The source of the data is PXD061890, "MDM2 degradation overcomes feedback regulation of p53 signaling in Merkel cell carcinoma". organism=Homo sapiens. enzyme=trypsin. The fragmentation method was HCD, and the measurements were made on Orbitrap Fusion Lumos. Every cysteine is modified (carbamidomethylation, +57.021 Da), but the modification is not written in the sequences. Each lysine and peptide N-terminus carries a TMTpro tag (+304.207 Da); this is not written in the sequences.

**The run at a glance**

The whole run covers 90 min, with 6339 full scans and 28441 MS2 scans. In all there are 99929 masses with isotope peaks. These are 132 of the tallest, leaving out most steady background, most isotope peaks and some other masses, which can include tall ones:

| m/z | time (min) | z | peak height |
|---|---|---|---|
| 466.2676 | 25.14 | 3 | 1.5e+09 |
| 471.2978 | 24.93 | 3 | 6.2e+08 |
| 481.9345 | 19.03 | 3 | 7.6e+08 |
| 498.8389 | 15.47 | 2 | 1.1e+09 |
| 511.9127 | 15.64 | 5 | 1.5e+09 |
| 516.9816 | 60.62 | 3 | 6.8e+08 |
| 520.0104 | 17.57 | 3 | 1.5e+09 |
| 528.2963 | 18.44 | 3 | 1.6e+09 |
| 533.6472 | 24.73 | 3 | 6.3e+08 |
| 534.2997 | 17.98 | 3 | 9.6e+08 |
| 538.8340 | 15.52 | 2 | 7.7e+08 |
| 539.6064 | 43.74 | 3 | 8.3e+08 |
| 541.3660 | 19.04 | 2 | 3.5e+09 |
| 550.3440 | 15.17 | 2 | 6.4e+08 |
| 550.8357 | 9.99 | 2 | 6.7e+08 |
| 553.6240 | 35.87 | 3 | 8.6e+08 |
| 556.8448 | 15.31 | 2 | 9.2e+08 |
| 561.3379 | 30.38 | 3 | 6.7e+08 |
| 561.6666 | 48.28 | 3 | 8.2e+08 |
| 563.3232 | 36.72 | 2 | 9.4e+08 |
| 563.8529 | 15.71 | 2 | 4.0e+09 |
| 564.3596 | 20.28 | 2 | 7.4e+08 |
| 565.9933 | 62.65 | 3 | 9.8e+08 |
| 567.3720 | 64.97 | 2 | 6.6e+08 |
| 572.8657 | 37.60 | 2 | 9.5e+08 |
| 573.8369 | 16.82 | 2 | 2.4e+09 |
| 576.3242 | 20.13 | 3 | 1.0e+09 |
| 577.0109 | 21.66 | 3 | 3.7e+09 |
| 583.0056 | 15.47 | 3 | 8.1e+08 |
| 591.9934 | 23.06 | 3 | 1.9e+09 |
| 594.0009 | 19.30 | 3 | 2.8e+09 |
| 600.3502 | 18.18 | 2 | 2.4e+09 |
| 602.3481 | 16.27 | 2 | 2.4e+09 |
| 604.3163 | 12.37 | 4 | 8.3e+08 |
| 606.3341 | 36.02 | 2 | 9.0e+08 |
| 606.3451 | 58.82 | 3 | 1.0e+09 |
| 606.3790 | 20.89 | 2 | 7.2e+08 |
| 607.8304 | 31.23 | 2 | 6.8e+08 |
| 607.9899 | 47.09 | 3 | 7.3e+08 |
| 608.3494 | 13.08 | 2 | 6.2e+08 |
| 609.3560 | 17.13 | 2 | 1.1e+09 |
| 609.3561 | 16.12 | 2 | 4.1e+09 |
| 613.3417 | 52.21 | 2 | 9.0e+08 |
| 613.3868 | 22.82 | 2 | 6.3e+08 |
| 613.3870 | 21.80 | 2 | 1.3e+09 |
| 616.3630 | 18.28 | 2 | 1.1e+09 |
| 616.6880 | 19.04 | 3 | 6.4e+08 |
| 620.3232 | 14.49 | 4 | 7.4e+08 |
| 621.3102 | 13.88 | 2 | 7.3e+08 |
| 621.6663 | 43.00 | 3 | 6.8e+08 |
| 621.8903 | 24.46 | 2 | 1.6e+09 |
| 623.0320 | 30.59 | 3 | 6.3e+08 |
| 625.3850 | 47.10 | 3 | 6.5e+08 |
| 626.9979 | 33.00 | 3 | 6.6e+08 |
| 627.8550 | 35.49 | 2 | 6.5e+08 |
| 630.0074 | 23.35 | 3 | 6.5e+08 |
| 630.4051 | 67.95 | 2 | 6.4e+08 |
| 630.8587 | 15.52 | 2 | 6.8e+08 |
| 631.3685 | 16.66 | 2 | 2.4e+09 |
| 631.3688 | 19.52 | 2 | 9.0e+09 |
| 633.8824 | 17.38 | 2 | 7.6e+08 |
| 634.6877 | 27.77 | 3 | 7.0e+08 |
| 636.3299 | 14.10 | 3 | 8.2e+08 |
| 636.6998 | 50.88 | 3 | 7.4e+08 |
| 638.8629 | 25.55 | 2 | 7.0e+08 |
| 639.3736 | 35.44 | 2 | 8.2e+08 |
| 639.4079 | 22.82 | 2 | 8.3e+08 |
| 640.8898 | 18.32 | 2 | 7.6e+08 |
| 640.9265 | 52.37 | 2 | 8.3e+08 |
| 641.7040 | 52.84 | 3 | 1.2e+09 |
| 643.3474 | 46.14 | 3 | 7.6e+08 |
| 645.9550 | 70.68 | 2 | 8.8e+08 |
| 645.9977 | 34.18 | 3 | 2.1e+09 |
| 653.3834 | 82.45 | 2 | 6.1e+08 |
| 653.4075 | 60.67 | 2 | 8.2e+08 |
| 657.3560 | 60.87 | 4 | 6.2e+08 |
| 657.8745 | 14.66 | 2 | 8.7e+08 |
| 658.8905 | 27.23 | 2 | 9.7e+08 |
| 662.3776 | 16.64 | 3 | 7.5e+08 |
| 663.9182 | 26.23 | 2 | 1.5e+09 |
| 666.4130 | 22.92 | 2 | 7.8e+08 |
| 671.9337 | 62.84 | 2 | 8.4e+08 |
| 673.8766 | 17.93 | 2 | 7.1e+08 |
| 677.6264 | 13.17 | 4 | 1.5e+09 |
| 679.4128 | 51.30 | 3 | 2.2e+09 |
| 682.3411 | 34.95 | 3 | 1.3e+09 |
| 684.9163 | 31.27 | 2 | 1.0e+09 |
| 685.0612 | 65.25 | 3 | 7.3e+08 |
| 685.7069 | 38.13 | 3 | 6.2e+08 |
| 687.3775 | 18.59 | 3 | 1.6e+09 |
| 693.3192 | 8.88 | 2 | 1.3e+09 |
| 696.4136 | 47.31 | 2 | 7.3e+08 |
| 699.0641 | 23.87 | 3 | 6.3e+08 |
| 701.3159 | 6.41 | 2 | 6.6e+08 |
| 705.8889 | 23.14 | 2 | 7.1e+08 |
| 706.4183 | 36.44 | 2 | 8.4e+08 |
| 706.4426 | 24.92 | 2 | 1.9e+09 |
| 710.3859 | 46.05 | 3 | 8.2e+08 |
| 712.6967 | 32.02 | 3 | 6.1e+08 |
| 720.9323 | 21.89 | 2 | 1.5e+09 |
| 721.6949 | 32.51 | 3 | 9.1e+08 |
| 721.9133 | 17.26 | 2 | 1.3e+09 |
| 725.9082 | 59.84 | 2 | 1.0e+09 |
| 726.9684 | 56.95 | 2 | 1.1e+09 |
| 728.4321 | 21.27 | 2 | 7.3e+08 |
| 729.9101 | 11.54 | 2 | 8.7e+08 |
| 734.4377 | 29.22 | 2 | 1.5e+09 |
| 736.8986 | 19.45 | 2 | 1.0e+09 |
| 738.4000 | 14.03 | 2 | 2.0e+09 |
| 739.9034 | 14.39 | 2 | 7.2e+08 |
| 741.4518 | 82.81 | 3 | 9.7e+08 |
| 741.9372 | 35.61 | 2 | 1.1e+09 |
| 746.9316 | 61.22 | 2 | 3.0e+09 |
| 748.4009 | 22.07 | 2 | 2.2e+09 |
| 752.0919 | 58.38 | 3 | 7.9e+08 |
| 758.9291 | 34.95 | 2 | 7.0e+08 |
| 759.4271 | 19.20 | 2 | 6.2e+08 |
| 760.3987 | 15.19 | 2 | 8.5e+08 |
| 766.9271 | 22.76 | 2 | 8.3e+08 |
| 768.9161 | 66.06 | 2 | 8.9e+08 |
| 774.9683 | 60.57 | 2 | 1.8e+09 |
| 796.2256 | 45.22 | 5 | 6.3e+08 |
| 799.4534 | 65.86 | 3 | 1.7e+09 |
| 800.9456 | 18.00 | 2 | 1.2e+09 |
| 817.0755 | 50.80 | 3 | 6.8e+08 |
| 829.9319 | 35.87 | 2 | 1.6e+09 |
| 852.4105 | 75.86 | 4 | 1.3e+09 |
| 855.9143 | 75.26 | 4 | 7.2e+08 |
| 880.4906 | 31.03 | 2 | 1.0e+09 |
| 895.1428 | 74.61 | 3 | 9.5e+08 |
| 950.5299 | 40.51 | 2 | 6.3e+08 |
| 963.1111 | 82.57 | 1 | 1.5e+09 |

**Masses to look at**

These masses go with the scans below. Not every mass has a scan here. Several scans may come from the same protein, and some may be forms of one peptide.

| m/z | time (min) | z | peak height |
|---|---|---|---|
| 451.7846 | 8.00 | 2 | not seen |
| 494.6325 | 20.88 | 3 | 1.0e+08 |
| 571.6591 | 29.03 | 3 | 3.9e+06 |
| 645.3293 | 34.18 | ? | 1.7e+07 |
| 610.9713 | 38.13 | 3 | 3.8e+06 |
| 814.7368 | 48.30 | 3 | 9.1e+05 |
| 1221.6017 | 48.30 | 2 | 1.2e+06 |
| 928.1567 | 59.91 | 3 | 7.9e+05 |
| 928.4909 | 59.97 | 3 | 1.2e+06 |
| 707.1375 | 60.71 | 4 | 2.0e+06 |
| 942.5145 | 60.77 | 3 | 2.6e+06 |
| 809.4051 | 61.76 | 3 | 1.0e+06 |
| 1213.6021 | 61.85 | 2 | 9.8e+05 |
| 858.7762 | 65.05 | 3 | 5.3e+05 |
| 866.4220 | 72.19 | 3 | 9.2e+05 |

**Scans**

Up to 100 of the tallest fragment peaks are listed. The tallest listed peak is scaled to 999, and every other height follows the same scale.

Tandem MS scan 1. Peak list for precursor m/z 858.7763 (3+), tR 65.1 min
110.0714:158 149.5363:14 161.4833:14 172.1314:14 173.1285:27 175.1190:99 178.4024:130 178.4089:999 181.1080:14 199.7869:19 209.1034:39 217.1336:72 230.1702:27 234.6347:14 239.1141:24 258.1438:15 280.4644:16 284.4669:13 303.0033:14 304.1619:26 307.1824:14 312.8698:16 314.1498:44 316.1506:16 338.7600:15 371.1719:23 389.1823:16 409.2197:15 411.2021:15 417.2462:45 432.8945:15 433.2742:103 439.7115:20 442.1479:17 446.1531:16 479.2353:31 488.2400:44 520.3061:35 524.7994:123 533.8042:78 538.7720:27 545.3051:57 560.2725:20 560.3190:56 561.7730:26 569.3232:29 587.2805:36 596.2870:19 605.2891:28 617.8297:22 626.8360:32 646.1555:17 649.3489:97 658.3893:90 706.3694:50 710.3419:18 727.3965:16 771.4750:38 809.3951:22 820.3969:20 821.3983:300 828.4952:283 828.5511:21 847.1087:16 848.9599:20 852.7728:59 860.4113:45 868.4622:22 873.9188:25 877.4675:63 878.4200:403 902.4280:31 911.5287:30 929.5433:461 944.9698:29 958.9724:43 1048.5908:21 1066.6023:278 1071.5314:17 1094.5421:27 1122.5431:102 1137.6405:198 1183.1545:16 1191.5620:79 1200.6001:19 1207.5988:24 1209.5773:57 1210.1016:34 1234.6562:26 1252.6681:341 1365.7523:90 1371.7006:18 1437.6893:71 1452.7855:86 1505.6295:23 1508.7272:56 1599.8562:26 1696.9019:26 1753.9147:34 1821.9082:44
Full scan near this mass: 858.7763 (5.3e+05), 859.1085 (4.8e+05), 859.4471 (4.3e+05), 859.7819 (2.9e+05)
Putative peptide: QSEGDGPFSIDAHTGLLQLER
P(correct): 0.99
Competing matches: none close
From: Protocadherin-16 (DCHS1, Q96JQ0)
Annotated peaks:
110.0714	immonium H
175.1190	y1
181.1080	int(AH-CO)
209.1034	int(AH)
239.1141	int(HT)
304.1619	y2
316.1506	int(SID)
389.1823	int(GPFS)
409.2197	int(HTGL)
417.2462	y3
433.2742	b1
520.3061	b2
524.7994	y9-H2O++
533.8042	y9++
545.3051	y4
560.2725	int(PFSID)
560.3190	y10-H2O++
569.3232	y10++
617.8297	y11-H2O++
626.8360	y11++
649.3489	b3
658.3893	y5
706.3694	b4
771.4750	y6
821.3983	b5
828.4952	y7
848.9599	y15++
852.7728	precursor-H2O+++
860.4113	b6-H2O
868.4622	y16-H2O++
873.9188	b14++
877.4675	y16++
878.4200	b6
902.4280	b15++
911.5287	y8-H2O
929.5433	y8
958.9724	b16++
1048.5908	y9-H2O
1066.6023	y9
1071.5314	y20++
1094.5421	a8
1122.5431	b8
1137.6405	y10
1191.5620	b9-H2O
1200.6001	b20++
1209.5773	b9
1234.6562	y11-H2O
1252.6681	y11
1365.7523	y12
1437.6893	b11
1452.7855	y13
1508.7272	b12
1599.8562	y14
1696.9019	y15
1753.9147	y16

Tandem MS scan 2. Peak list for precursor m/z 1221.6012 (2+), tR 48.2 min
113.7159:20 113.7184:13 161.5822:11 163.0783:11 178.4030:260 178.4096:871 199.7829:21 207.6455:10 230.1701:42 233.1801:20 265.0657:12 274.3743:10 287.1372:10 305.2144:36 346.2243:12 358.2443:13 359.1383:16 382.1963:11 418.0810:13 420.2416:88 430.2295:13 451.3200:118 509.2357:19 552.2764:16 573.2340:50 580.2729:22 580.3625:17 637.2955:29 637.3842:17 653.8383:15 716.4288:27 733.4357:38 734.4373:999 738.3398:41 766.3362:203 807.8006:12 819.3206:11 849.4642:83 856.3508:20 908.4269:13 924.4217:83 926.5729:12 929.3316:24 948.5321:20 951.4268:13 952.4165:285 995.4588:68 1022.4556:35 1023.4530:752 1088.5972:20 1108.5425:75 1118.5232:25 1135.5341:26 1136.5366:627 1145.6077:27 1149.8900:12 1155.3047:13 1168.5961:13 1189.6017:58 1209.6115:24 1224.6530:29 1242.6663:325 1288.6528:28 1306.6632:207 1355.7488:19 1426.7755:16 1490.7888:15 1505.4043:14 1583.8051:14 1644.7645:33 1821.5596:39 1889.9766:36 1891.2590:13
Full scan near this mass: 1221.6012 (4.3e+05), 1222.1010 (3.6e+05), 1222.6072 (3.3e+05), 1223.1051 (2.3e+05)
Putative peptide: DCGEWAIPGGM[Oxidation]VDPGEK
P(correct): 0.99
Competing matches: none close
From: ADP-ribose pyrophosphatase, mitochondrial (NUDT9, Q9BW91)
Annotated peaks:
305.2144	intact tag
359.1383	int(PGGM[Oxidation])
420.2416	b1
451.3200	y1
552.2764	a2
573.2340	int(PGGM[Oxidation]VD)
580.2729	b2
580.3625	y2
637.2955	b3
637.3842	y3
653.8383	y10++
716.4288	y4-H2O
734.4373	y4
738.3398	a4
766.3362	b4
849.4642	y5
924.4217	a5
948.5321	y6
952.4165	b5
995.4588	a6
1023.4530	b6
1088.5972	y8-CH4SO
1108.5425	a7
1118.5232	b7-H2O
1136.5366	b7
1145.6077	y9-CH4SO
1189.6017	precursor-CH4SO++
1209.6115	y9
1242.6663	y10-CH4SO
1288.6528	y10-H2O
1306.6632	y10
1355.7488	y11-CH4SO
1490.7888	y12
1644.7645	b13-CH4SO

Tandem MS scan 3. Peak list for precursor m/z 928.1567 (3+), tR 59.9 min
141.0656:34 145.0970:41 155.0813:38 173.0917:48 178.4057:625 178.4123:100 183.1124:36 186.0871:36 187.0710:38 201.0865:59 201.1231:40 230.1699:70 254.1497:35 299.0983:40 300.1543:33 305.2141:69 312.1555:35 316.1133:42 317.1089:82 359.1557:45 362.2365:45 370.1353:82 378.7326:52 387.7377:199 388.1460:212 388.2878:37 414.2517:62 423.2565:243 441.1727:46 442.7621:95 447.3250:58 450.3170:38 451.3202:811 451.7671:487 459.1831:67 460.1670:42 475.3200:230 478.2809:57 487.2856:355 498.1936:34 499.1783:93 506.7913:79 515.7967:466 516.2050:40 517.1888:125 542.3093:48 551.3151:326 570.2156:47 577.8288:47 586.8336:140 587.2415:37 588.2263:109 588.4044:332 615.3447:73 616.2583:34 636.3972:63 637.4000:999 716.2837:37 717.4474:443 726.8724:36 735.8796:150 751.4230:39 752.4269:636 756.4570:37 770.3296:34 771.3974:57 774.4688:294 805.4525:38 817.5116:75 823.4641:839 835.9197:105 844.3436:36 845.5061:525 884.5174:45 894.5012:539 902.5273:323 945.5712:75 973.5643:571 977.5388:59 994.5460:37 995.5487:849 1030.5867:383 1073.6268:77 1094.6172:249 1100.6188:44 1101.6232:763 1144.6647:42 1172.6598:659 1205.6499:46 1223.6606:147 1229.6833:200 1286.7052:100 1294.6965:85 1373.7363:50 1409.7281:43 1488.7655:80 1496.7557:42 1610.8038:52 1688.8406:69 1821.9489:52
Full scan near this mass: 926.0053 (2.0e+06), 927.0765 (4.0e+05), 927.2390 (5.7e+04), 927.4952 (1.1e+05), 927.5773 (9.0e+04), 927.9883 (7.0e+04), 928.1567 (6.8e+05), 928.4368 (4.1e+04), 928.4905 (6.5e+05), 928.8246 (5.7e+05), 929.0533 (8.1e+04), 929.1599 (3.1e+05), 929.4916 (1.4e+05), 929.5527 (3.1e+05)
Putative peptide: GILEGAGAGAAGGSDAEVTAADWK
P(correct): 0.99
Competing matches: none close
From: Transport and Golgi organization protein 6 homolog (TANGO6, Q9C0B7)
Annotated peaks:
145.0970	int(TA-CO)
155.0813	int(TA-H2O)
173.0917	int(TA)
183.1124	int(VT-H2O)
186.0871	int(GAG)
187.0710	int(EG)
201.0865	int(AE)
201.1231	int(VT)
300.1543	int(LEG)
305.2141	intact tag
316.1133	int(DAE)
317.1089	int(GGSD)
359.1557	int(TAAD)
362.2365	b1
447.3250	a2
451.3202	y1
475.3200	b2
588.4044	b3
637.4000	y2
717.4474	b4
752.4269	y3
756.4570	b5-H2O
774.4688	b5
805.4525	y4-H2O
817.5116	a6
823.4641	y4
845.5061	b6
884.5174	b7-H2O
894.5012	y5
902.5273	b7
945.5712	a8
973.5643	b8
977.5388	y6-H2O
995.5487	y6
1030.5867	b9
1073.6268	a10
1094.6172	y7
1101.6232	b10
1144.6647	a11
1172.6598	b11
1205.6499	y8-H2O
1223.6606	y8
1229.6833	b12
1286.7052	b13
1294.6965	y9
1373.7363	b14
1409.7281	y10
1488.7655	b15
1496.7557	y11
1610.8038	y13
1688.8406	b17

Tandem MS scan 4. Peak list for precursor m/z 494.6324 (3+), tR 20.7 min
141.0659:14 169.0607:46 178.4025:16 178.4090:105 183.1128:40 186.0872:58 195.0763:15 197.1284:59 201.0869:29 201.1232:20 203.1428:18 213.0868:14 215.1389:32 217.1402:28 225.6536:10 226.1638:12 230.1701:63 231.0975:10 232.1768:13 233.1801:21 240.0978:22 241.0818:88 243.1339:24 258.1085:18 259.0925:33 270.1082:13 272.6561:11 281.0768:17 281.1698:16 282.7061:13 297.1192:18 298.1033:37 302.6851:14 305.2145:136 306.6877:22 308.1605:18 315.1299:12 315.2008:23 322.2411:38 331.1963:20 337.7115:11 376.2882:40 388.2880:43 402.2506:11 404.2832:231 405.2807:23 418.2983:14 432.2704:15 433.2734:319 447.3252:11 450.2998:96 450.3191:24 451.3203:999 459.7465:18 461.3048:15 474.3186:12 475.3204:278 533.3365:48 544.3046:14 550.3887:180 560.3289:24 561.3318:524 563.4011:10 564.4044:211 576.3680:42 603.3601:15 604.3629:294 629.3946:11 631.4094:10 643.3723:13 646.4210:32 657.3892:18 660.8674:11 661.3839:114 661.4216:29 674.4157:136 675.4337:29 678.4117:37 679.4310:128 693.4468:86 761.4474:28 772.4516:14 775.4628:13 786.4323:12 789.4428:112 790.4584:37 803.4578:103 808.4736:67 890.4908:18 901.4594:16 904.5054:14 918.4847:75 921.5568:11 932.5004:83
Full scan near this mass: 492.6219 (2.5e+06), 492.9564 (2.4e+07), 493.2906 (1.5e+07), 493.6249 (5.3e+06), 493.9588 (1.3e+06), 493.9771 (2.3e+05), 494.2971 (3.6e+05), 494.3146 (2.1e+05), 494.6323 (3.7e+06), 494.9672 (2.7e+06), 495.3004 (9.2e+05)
Putative peptide: QQLEEVK
P(correct): 0.60
Competing matches: QQLDELK (0.30)
The fragments do not clearly separate these candidates.
Annotated peaks (top candidate):
215.1389	int(LE-CO)
226.1638	y1++
231.0975	int(EE-CO)
241.0818	int(EE-H2O)
243.1339	int(LE)
259.0925	int(EE)
305.2145	intact tag
405.2807	a1
433.2734	b1
451.3203	y1
533.3365	a2
544.3046	b2-NH3
550.3887	y2
561.3318	b2
646.4210	a3
657.3892	b3-NH3
661.4216	y3-H2O
674.4157	b3
679.4310	y3
775.4628	a4
786.4323	b4-NH3
790.4584	y4-H2O
803.4578	b4
808.4736	y4
904.5054	a5
921.5568	y5
932.5004	b5

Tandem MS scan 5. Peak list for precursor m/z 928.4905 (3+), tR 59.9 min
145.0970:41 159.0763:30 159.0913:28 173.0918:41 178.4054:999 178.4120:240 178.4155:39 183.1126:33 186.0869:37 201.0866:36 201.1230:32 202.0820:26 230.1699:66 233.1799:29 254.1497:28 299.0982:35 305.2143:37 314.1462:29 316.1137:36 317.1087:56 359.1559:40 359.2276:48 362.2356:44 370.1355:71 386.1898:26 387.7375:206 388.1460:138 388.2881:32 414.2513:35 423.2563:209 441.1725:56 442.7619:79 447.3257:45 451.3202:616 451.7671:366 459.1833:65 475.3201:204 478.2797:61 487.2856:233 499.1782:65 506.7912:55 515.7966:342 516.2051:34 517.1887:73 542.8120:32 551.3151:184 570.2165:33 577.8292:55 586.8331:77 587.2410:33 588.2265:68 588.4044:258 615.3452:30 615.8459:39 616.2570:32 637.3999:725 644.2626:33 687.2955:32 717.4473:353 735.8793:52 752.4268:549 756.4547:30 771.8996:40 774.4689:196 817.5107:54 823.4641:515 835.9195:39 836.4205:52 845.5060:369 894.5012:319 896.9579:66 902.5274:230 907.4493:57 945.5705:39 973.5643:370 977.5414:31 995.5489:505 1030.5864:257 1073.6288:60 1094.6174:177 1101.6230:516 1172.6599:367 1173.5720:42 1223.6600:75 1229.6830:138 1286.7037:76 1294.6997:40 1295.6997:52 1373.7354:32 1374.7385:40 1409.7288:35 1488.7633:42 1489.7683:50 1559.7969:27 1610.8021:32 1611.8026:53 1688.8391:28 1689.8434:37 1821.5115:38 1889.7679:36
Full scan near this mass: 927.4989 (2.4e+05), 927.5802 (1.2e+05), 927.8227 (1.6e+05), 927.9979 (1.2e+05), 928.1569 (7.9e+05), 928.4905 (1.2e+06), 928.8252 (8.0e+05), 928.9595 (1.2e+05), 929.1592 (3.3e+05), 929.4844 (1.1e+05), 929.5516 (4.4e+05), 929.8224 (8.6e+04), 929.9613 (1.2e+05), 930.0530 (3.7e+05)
Putative peptide: GILEGAGAGAAGGSDAEVTAADWK at M+1
P(correct): 0.99
Competing matches: none close
From: Transport and Golgi organization protein 6 homolog (TANGO6, Q9C0B7)
Annotated peaks:
145.0970	int(TA-CO)
159.0913	immonium W
173.0918	int(TA)
183.1126	int(VT-H2O)
186.0869	int(GAG)
201.0866	int(AE)
201.1230	int(VT)
202.0820	int(GGS)
305.2143	intact tag
316.1137	int(DAE)
317.1087	int(GGSD)
359.1559	int(TAAD)
362.2356	b1
447.3257	a2
451.3202	y1
475.3201	b2
588.4044	b3
637.3999	y2
717.4473	b4
752.4268	y3
756.4547	b5-H2O
774.4689	b5
817.5107	a6
823.4641	y4
845.5060	b6
894.5012	y5
902.5274	b7
945.5705	a8
973.5643	b8
977.5414	y6-H2O
995.5489	y6
1030.5864	b9
1073.6288	a10
1094.6174	y7
1101.6230	b10
1172.6599	b11
1223.6600	y8
1229.6830	b12
1286.7037	b13
1294.6997	y9
1295.6997	y9 isotope
1373.7354	b14
1374.7385	b14 isotope
1409.7288	y10
1488.7633	b15
1489.7683	b15 isotope
1559.7969	b16
1610.8021	y13
1611.8026	y13 isotope
1688.8391	b17
1689.8434	b17 isotope

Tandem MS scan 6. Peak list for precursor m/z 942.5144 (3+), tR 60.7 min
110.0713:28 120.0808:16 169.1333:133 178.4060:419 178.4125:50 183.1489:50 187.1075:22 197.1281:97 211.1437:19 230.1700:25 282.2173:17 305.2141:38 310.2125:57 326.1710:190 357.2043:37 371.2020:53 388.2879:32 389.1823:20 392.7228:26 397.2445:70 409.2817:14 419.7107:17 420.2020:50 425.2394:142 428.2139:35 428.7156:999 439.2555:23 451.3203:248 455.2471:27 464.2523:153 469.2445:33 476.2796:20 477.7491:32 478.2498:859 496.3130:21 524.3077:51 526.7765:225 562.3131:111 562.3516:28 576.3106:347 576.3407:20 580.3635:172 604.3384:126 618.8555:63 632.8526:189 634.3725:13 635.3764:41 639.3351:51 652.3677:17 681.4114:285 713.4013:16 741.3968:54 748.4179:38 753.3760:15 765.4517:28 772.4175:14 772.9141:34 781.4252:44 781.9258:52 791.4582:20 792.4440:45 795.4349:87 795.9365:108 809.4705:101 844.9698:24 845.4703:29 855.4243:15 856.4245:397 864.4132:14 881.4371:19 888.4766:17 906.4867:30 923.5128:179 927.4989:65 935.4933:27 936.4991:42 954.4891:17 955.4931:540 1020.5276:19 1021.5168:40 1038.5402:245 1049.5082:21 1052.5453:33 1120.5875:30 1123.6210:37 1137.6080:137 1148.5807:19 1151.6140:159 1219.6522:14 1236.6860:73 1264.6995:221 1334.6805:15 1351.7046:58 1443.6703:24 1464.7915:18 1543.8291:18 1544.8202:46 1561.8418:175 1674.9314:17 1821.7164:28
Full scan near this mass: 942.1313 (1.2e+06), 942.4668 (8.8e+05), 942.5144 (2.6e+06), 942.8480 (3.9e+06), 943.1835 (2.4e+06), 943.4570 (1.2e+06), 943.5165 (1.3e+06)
Putative peptide: GNQHDVPVIPLDVVDNQTEK
P(correct): 0.99
Competing matches: none close
From: Caspase-6 (CASP6, P55212)
Annotated peaks:
110.0713	immonium H
169.1333	int(VP-CO)
183.1489	int(IP-CO)
197.1281	int(VP)
211.1437	int(IP)
305.2141	intact tag
310.2125	int(PVI)
326.1710	int(PLD)
371.2020	b4++
409.2817	int(VPVI)
419.7107	b5-H2O++
420.2020	b5-NH3++
425.2394	int(PLDV)
428.2139	int(VVDN)
428.7156	b5++
439.2555	int(IPLD)
451.3203	y1
469.2445	b6-H2O++
476.2796	b2
478.2498	b6++
524.3077	int(PLDVV)
526.7765	b7++
562.3516	y2-H2O
576.3106	b8++
576.3407	a3
580.3635	y2
604.3384	b3
632.8526	b9++
635.3764	int(PVIPLD)
639.3351	int(PLDVVD)
681.4114	y3
713.4013	a4
741.3968	b4
772.4175	y11-H2O++
772.9141	y11-NH3++
781.4252	y11++
781.9258	y11++ isotope
791.4582	y4-H2O
792.4440	y4-NH3
795.4349	b12++
795.9365	b12++ isotope
809.4705	y4
844.9698	b13++
845.4703	b13++ isotope
856.4245	b5
906.4867	y5-NH3
923.5128	y5
927.4989	a6
955.4931	b6
1020.5276	y6-H2O
1021.5168	y6-NH3
1038.5402	y6
1052.5453	b7
1120.5875	y7-NH3
1123.6210	a8
1137.6080	y7
1151.6140	b8
1219.6522	y8-NH3
1236.6860	y8
1264.6995	b9
1334.6805	y9-NH3
1351.7046	y9
1464.7915	y10
1543.8291	y11-H2O
1544.8202	y11-NH3
1561.8418	y11
1674.9314	y12

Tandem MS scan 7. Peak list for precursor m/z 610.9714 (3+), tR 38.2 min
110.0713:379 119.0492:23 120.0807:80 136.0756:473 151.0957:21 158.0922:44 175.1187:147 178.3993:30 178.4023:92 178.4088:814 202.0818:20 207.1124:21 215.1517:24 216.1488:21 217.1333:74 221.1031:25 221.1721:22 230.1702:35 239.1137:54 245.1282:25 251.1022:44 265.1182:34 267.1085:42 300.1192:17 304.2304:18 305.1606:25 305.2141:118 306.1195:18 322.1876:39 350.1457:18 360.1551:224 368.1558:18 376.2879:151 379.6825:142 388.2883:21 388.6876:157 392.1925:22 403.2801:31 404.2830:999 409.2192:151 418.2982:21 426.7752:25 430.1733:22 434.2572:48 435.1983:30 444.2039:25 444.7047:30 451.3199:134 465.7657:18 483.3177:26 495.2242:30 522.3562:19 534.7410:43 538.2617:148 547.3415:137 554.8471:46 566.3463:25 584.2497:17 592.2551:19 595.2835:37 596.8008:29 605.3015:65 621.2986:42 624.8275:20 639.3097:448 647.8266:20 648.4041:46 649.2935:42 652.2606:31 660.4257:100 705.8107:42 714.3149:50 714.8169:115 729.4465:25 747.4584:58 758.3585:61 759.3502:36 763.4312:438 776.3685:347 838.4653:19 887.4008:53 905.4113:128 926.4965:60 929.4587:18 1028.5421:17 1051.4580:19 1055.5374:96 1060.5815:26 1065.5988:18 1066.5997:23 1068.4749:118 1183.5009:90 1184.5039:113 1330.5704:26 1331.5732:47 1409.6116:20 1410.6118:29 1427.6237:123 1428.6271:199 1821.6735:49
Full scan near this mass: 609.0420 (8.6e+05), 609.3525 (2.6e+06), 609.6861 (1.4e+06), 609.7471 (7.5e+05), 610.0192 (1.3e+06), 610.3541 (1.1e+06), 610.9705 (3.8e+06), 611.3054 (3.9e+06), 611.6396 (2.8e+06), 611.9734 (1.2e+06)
Putative peptide: VPFDYEHTESFR
P(correct): 0.99
Competing matches: none close
From: Protocadherin-16 (DCHS1, Q96JQ0)
Annotated peaks:
110.0713	immonium H
120.0807	immonium F
136.0756	immonium Y
158.0922	y1-NH3
175.1187	y1
217.1333	int(PF-CO)
221.1031	int(HT-H2O)
239.1137	int(HT)
245.1282	int(PF)
267.1085	int(EH)
305.1606	y2-NH3
305.2141	intact tag
322.1876	y2
350.1457	int(EHT-H2O)
360.1551	int(PFD)
368.1558	int(EHT)
376.2879	a1
379.6825	y6-H2O++
388.6876	y6++
392.1925	y3-NH3
404.2830	b1
409.2192	y3
430.1733	int(YEH)
444.2039	y7-H2O++
534.7410	y8++
538.2617	y4
592.2551	y9++
596.8008	b7++
605.3015	precursor-NH3+++
621.2986	y5-H2O
639.3097	y5
648.4041	b3
652.2606	int(PFDYE)
714.3149	y11++
758.3585	y6-H2O
763.4312	b4
776.3685	y6
887.4008	y7-H2O
905.4113	y7
926.4965	b5
1055.5374	b6
1068.4749	y8
1183.5009	y9
1184.5039	y9 isotope
1330.5704	y10
1409.6116	y11-H2O
1410.6118	y11-H2O isotope
1427.6237	y11
1428.6271	y11 isotope

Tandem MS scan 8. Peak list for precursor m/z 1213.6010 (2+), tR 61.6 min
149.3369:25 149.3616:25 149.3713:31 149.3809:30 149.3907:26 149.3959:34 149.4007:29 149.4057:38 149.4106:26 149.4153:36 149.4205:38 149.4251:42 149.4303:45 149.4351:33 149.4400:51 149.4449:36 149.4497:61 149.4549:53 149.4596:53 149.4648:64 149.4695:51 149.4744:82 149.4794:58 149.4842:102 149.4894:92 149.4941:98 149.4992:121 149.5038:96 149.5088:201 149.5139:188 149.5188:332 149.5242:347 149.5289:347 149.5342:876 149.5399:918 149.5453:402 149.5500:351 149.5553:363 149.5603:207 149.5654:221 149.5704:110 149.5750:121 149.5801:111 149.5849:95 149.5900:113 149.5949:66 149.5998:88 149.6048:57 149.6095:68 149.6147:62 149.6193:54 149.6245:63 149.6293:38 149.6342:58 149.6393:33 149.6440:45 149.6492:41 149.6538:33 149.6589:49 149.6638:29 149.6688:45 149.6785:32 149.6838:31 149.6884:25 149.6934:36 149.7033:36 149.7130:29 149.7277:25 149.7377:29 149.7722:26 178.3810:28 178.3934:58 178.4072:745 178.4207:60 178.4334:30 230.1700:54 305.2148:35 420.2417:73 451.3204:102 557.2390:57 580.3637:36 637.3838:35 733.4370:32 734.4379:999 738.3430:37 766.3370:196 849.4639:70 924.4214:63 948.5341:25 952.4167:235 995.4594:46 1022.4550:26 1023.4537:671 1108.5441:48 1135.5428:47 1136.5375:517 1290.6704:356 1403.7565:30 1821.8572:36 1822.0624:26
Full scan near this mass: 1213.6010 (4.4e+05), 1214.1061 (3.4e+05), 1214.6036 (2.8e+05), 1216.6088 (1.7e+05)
Relative to scan 2, the neutral mass is about 16.00 Da lighter. Recurring here: scan 2's b6, b7, y1, y2, y3, y4, y5 and y6. Shifted by that mass: that scan's y10 to 1290.6704.
Putative peptide: DCGEWAIPGGMVDPGEK
P(correct): 0.99
Competing matches: none close
From: ADP-ribose pyrophosphatase, mitochondrial (NUDT9, Q9BW91)
Annotated peaks:
305.2148	intact tag
420.2417	b1
451.3204	y1
557.2390	int(PGGMVD)
580.3637	y2
637.3838	y3
734.4379	y4
738.3430	a4
766.3370	b4
849.4639	y5
924.4214	a5
948.5341	y6
952.4167	b5
995.4594	a6
1023.4537	b6
1108.5441	a7
1136.5375	b7
1290.6704	y10
1403.7565	y11

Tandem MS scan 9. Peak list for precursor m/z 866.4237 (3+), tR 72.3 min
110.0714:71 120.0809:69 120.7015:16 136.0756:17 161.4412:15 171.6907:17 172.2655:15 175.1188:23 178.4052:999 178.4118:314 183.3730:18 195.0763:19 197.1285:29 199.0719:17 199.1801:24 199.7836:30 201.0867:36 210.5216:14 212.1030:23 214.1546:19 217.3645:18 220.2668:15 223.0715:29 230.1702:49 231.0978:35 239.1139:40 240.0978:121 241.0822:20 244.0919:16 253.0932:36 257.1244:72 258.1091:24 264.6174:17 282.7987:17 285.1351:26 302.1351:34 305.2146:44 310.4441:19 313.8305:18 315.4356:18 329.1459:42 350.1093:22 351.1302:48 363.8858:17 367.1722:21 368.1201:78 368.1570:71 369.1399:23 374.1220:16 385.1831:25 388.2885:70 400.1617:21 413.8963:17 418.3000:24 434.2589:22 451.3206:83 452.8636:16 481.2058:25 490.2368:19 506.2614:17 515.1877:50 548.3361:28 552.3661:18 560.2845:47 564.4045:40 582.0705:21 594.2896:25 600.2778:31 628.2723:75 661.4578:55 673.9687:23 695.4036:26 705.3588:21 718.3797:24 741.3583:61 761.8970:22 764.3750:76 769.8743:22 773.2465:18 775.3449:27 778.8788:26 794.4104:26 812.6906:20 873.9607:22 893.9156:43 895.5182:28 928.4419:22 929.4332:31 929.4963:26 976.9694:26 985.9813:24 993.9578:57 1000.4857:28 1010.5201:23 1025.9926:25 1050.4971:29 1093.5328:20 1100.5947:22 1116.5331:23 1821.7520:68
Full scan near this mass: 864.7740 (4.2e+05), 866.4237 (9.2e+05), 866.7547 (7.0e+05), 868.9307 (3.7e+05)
Putative peptide: unidentified

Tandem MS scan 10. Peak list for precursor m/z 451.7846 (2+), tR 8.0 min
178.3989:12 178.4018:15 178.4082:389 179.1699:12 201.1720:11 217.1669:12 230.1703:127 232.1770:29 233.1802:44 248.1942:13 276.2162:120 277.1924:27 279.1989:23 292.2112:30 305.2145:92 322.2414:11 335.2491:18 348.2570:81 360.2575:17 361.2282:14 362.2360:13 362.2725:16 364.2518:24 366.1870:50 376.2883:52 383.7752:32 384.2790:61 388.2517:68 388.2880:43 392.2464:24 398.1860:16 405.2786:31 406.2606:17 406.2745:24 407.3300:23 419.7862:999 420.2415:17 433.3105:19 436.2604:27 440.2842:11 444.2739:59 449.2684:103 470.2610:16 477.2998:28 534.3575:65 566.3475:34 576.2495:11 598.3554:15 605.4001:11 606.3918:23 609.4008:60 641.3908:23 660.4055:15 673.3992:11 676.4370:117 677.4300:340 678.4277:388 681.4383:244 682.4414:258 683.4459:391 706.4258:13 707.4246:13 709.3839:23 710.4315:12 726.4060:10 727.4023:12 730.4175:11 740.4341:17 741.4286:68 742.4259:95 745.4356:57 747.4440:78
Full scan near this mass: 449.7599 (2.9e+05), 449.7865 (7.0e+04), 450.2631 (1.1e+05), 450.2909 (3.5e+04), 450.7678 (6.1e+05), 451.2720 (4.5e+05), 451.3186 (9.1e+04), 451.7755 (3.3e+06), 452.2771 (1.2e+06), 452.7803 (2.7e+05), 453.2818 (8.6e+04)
Putative peptide: no reliable match

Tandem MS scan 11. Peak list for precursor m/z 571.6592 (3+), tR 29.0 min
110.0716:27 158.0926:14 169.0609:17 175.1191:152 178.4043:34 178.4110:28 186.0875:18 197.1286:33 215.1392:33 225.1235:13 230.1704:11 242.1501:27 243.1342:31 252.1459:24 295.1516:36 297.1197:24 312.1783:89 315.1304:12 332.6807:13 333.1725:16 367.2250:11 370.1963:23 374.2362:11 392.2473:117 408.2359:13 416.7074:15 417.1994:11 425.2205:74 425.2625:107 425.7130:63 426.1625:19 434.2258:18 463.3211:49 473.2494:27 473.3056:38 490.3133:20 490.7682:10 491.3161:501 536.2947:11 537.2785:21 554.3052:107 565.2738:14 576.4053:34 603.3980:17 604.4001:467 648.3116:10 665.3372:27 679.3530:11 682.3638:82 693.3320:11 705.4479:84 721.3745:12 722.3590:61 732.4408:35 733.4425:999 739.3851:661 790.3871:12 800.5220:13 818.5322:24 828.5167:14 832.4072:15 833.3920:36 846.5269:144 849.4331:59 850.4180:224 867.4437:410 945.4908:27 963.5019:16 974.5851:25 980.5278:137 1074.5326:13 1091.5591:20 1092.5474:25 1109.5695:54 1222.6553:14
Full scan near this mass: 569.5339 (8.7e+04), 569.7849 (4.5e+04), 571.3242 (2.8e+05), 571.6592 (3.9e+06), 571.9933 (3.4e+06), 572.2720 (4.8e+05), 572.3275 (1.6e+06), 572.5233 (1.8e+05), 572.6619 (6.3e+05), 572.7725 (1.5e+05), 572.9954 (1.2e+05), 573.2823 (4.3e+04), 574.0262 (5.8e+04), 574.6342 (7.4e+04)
Putative peptide: SVLEIQGQELHR
P(correct): 0.99
Competing matches: none close
From: Coiled-coil domain-containing protein 88B (CCDC88B, A6NC98)
Annotated peaks:
110.0716	immonium H
158.0926	y1-NH3
175.1191	y1
186.0875	int(QG)
215.1392	int(LE-CO)
225.1235	int(LE-H2O)
242.1501	int(IQ)
243.1342	int(LE)
295.1516	y2-NH3
297.1197	int(GQE-H2O)
312.1783	y2
315.1304	int(GQE)
332.6807	y5-H2O++
333.1725	y5-NH3++
370.1963	y6++
392.2473	b1
408.2359	y3-NH3
425.2205	y7-H2O++
425.2625	y3
425.7130	y7-NH3++
434.2258	y7++
463.3211	a2
473.3056	b2-H2O
490.7682	y8++
491.3161	b2
536.2947	y4-H2O
537.2785	y4-NH3
554.3052	y4
576.4053	a3
604.4001	b3
665.3372	y5-NH3
682.3638	y5
705.4479	a4
721.3745	y6-H2O
722.3590	y6-NH3
733.4425	b4
739.3851	y6
818.5322	a5
828.5167	b5-H2O
846.5269	b5
849.4331	y7-H2O
850.4180	y7-NH3
867.4437	y7
963.5019	y8-NH3
974.5851	b6
980.5278	y8
1091.5591	y9-H2O
1092.5474	y9-NH3
1109.5695	y9
1222.6553	y10

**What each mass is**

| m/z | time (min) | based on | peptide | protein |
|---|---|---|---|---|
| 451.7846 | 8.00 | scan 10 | unknown | - |
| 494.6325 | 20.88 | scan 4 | QQLEEVK (uncertain) | - |
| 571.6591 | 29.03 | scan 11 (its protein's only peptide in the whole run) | SVLEIQGQELHR | CCDC88B (rests on one peptide) |
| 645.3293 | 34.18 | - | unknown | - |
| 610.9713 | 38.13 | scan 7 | VPFDYEHTESFR | DCHS1 |
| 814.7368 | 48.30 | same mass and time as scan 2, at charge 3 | DCGEWAIPGGM[Oxidation]VDPGEK | NUDT9 |
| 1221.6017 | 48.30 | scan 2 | DCGEWAIPGGM[Oxidation]VDPGEK | NUDT9 |
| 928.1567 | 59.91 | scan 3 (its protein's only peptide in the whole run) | GILEGAGAGAAGGSDAEVTAADWK | TANGO6 (rests on one peptide) |
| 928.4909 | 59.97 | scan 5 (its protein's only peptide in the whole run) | GILEGAGAGAAGGSDAEVTAADWK at M+1 | TANGO6 (rests on one peptide) |
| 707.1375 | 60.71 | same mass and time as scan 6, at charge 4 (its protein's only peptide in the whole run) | GNQHDVPVIPLDVVDNQTEK | CASP6 (rests on one peptide) |
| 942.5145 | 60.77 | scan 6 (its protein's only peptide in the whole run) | GNQHDVPVIPLDVVDNQTEK | CASP6 (rests on one peptide) |
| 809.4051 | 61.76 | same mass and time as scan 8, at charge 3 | DCGEWAIPGGMVDPGEK | NUDT9 |
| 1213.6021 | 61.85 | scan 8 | DCGEWAIPGGMVDPGEK | NUDT9 |
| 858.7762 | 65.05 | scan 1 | QSEGDGPFSIDAHTGLLQLER | DCHS1 |
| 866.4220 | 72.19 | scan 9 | unknown | - |

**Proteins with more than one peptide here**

- Scans 1 and 7: 2 peptides of Protocadherin-16 (DCHS1, Q96JQ0). These scans cover residues 298-318 and 2771-2782 of its 3298 residues.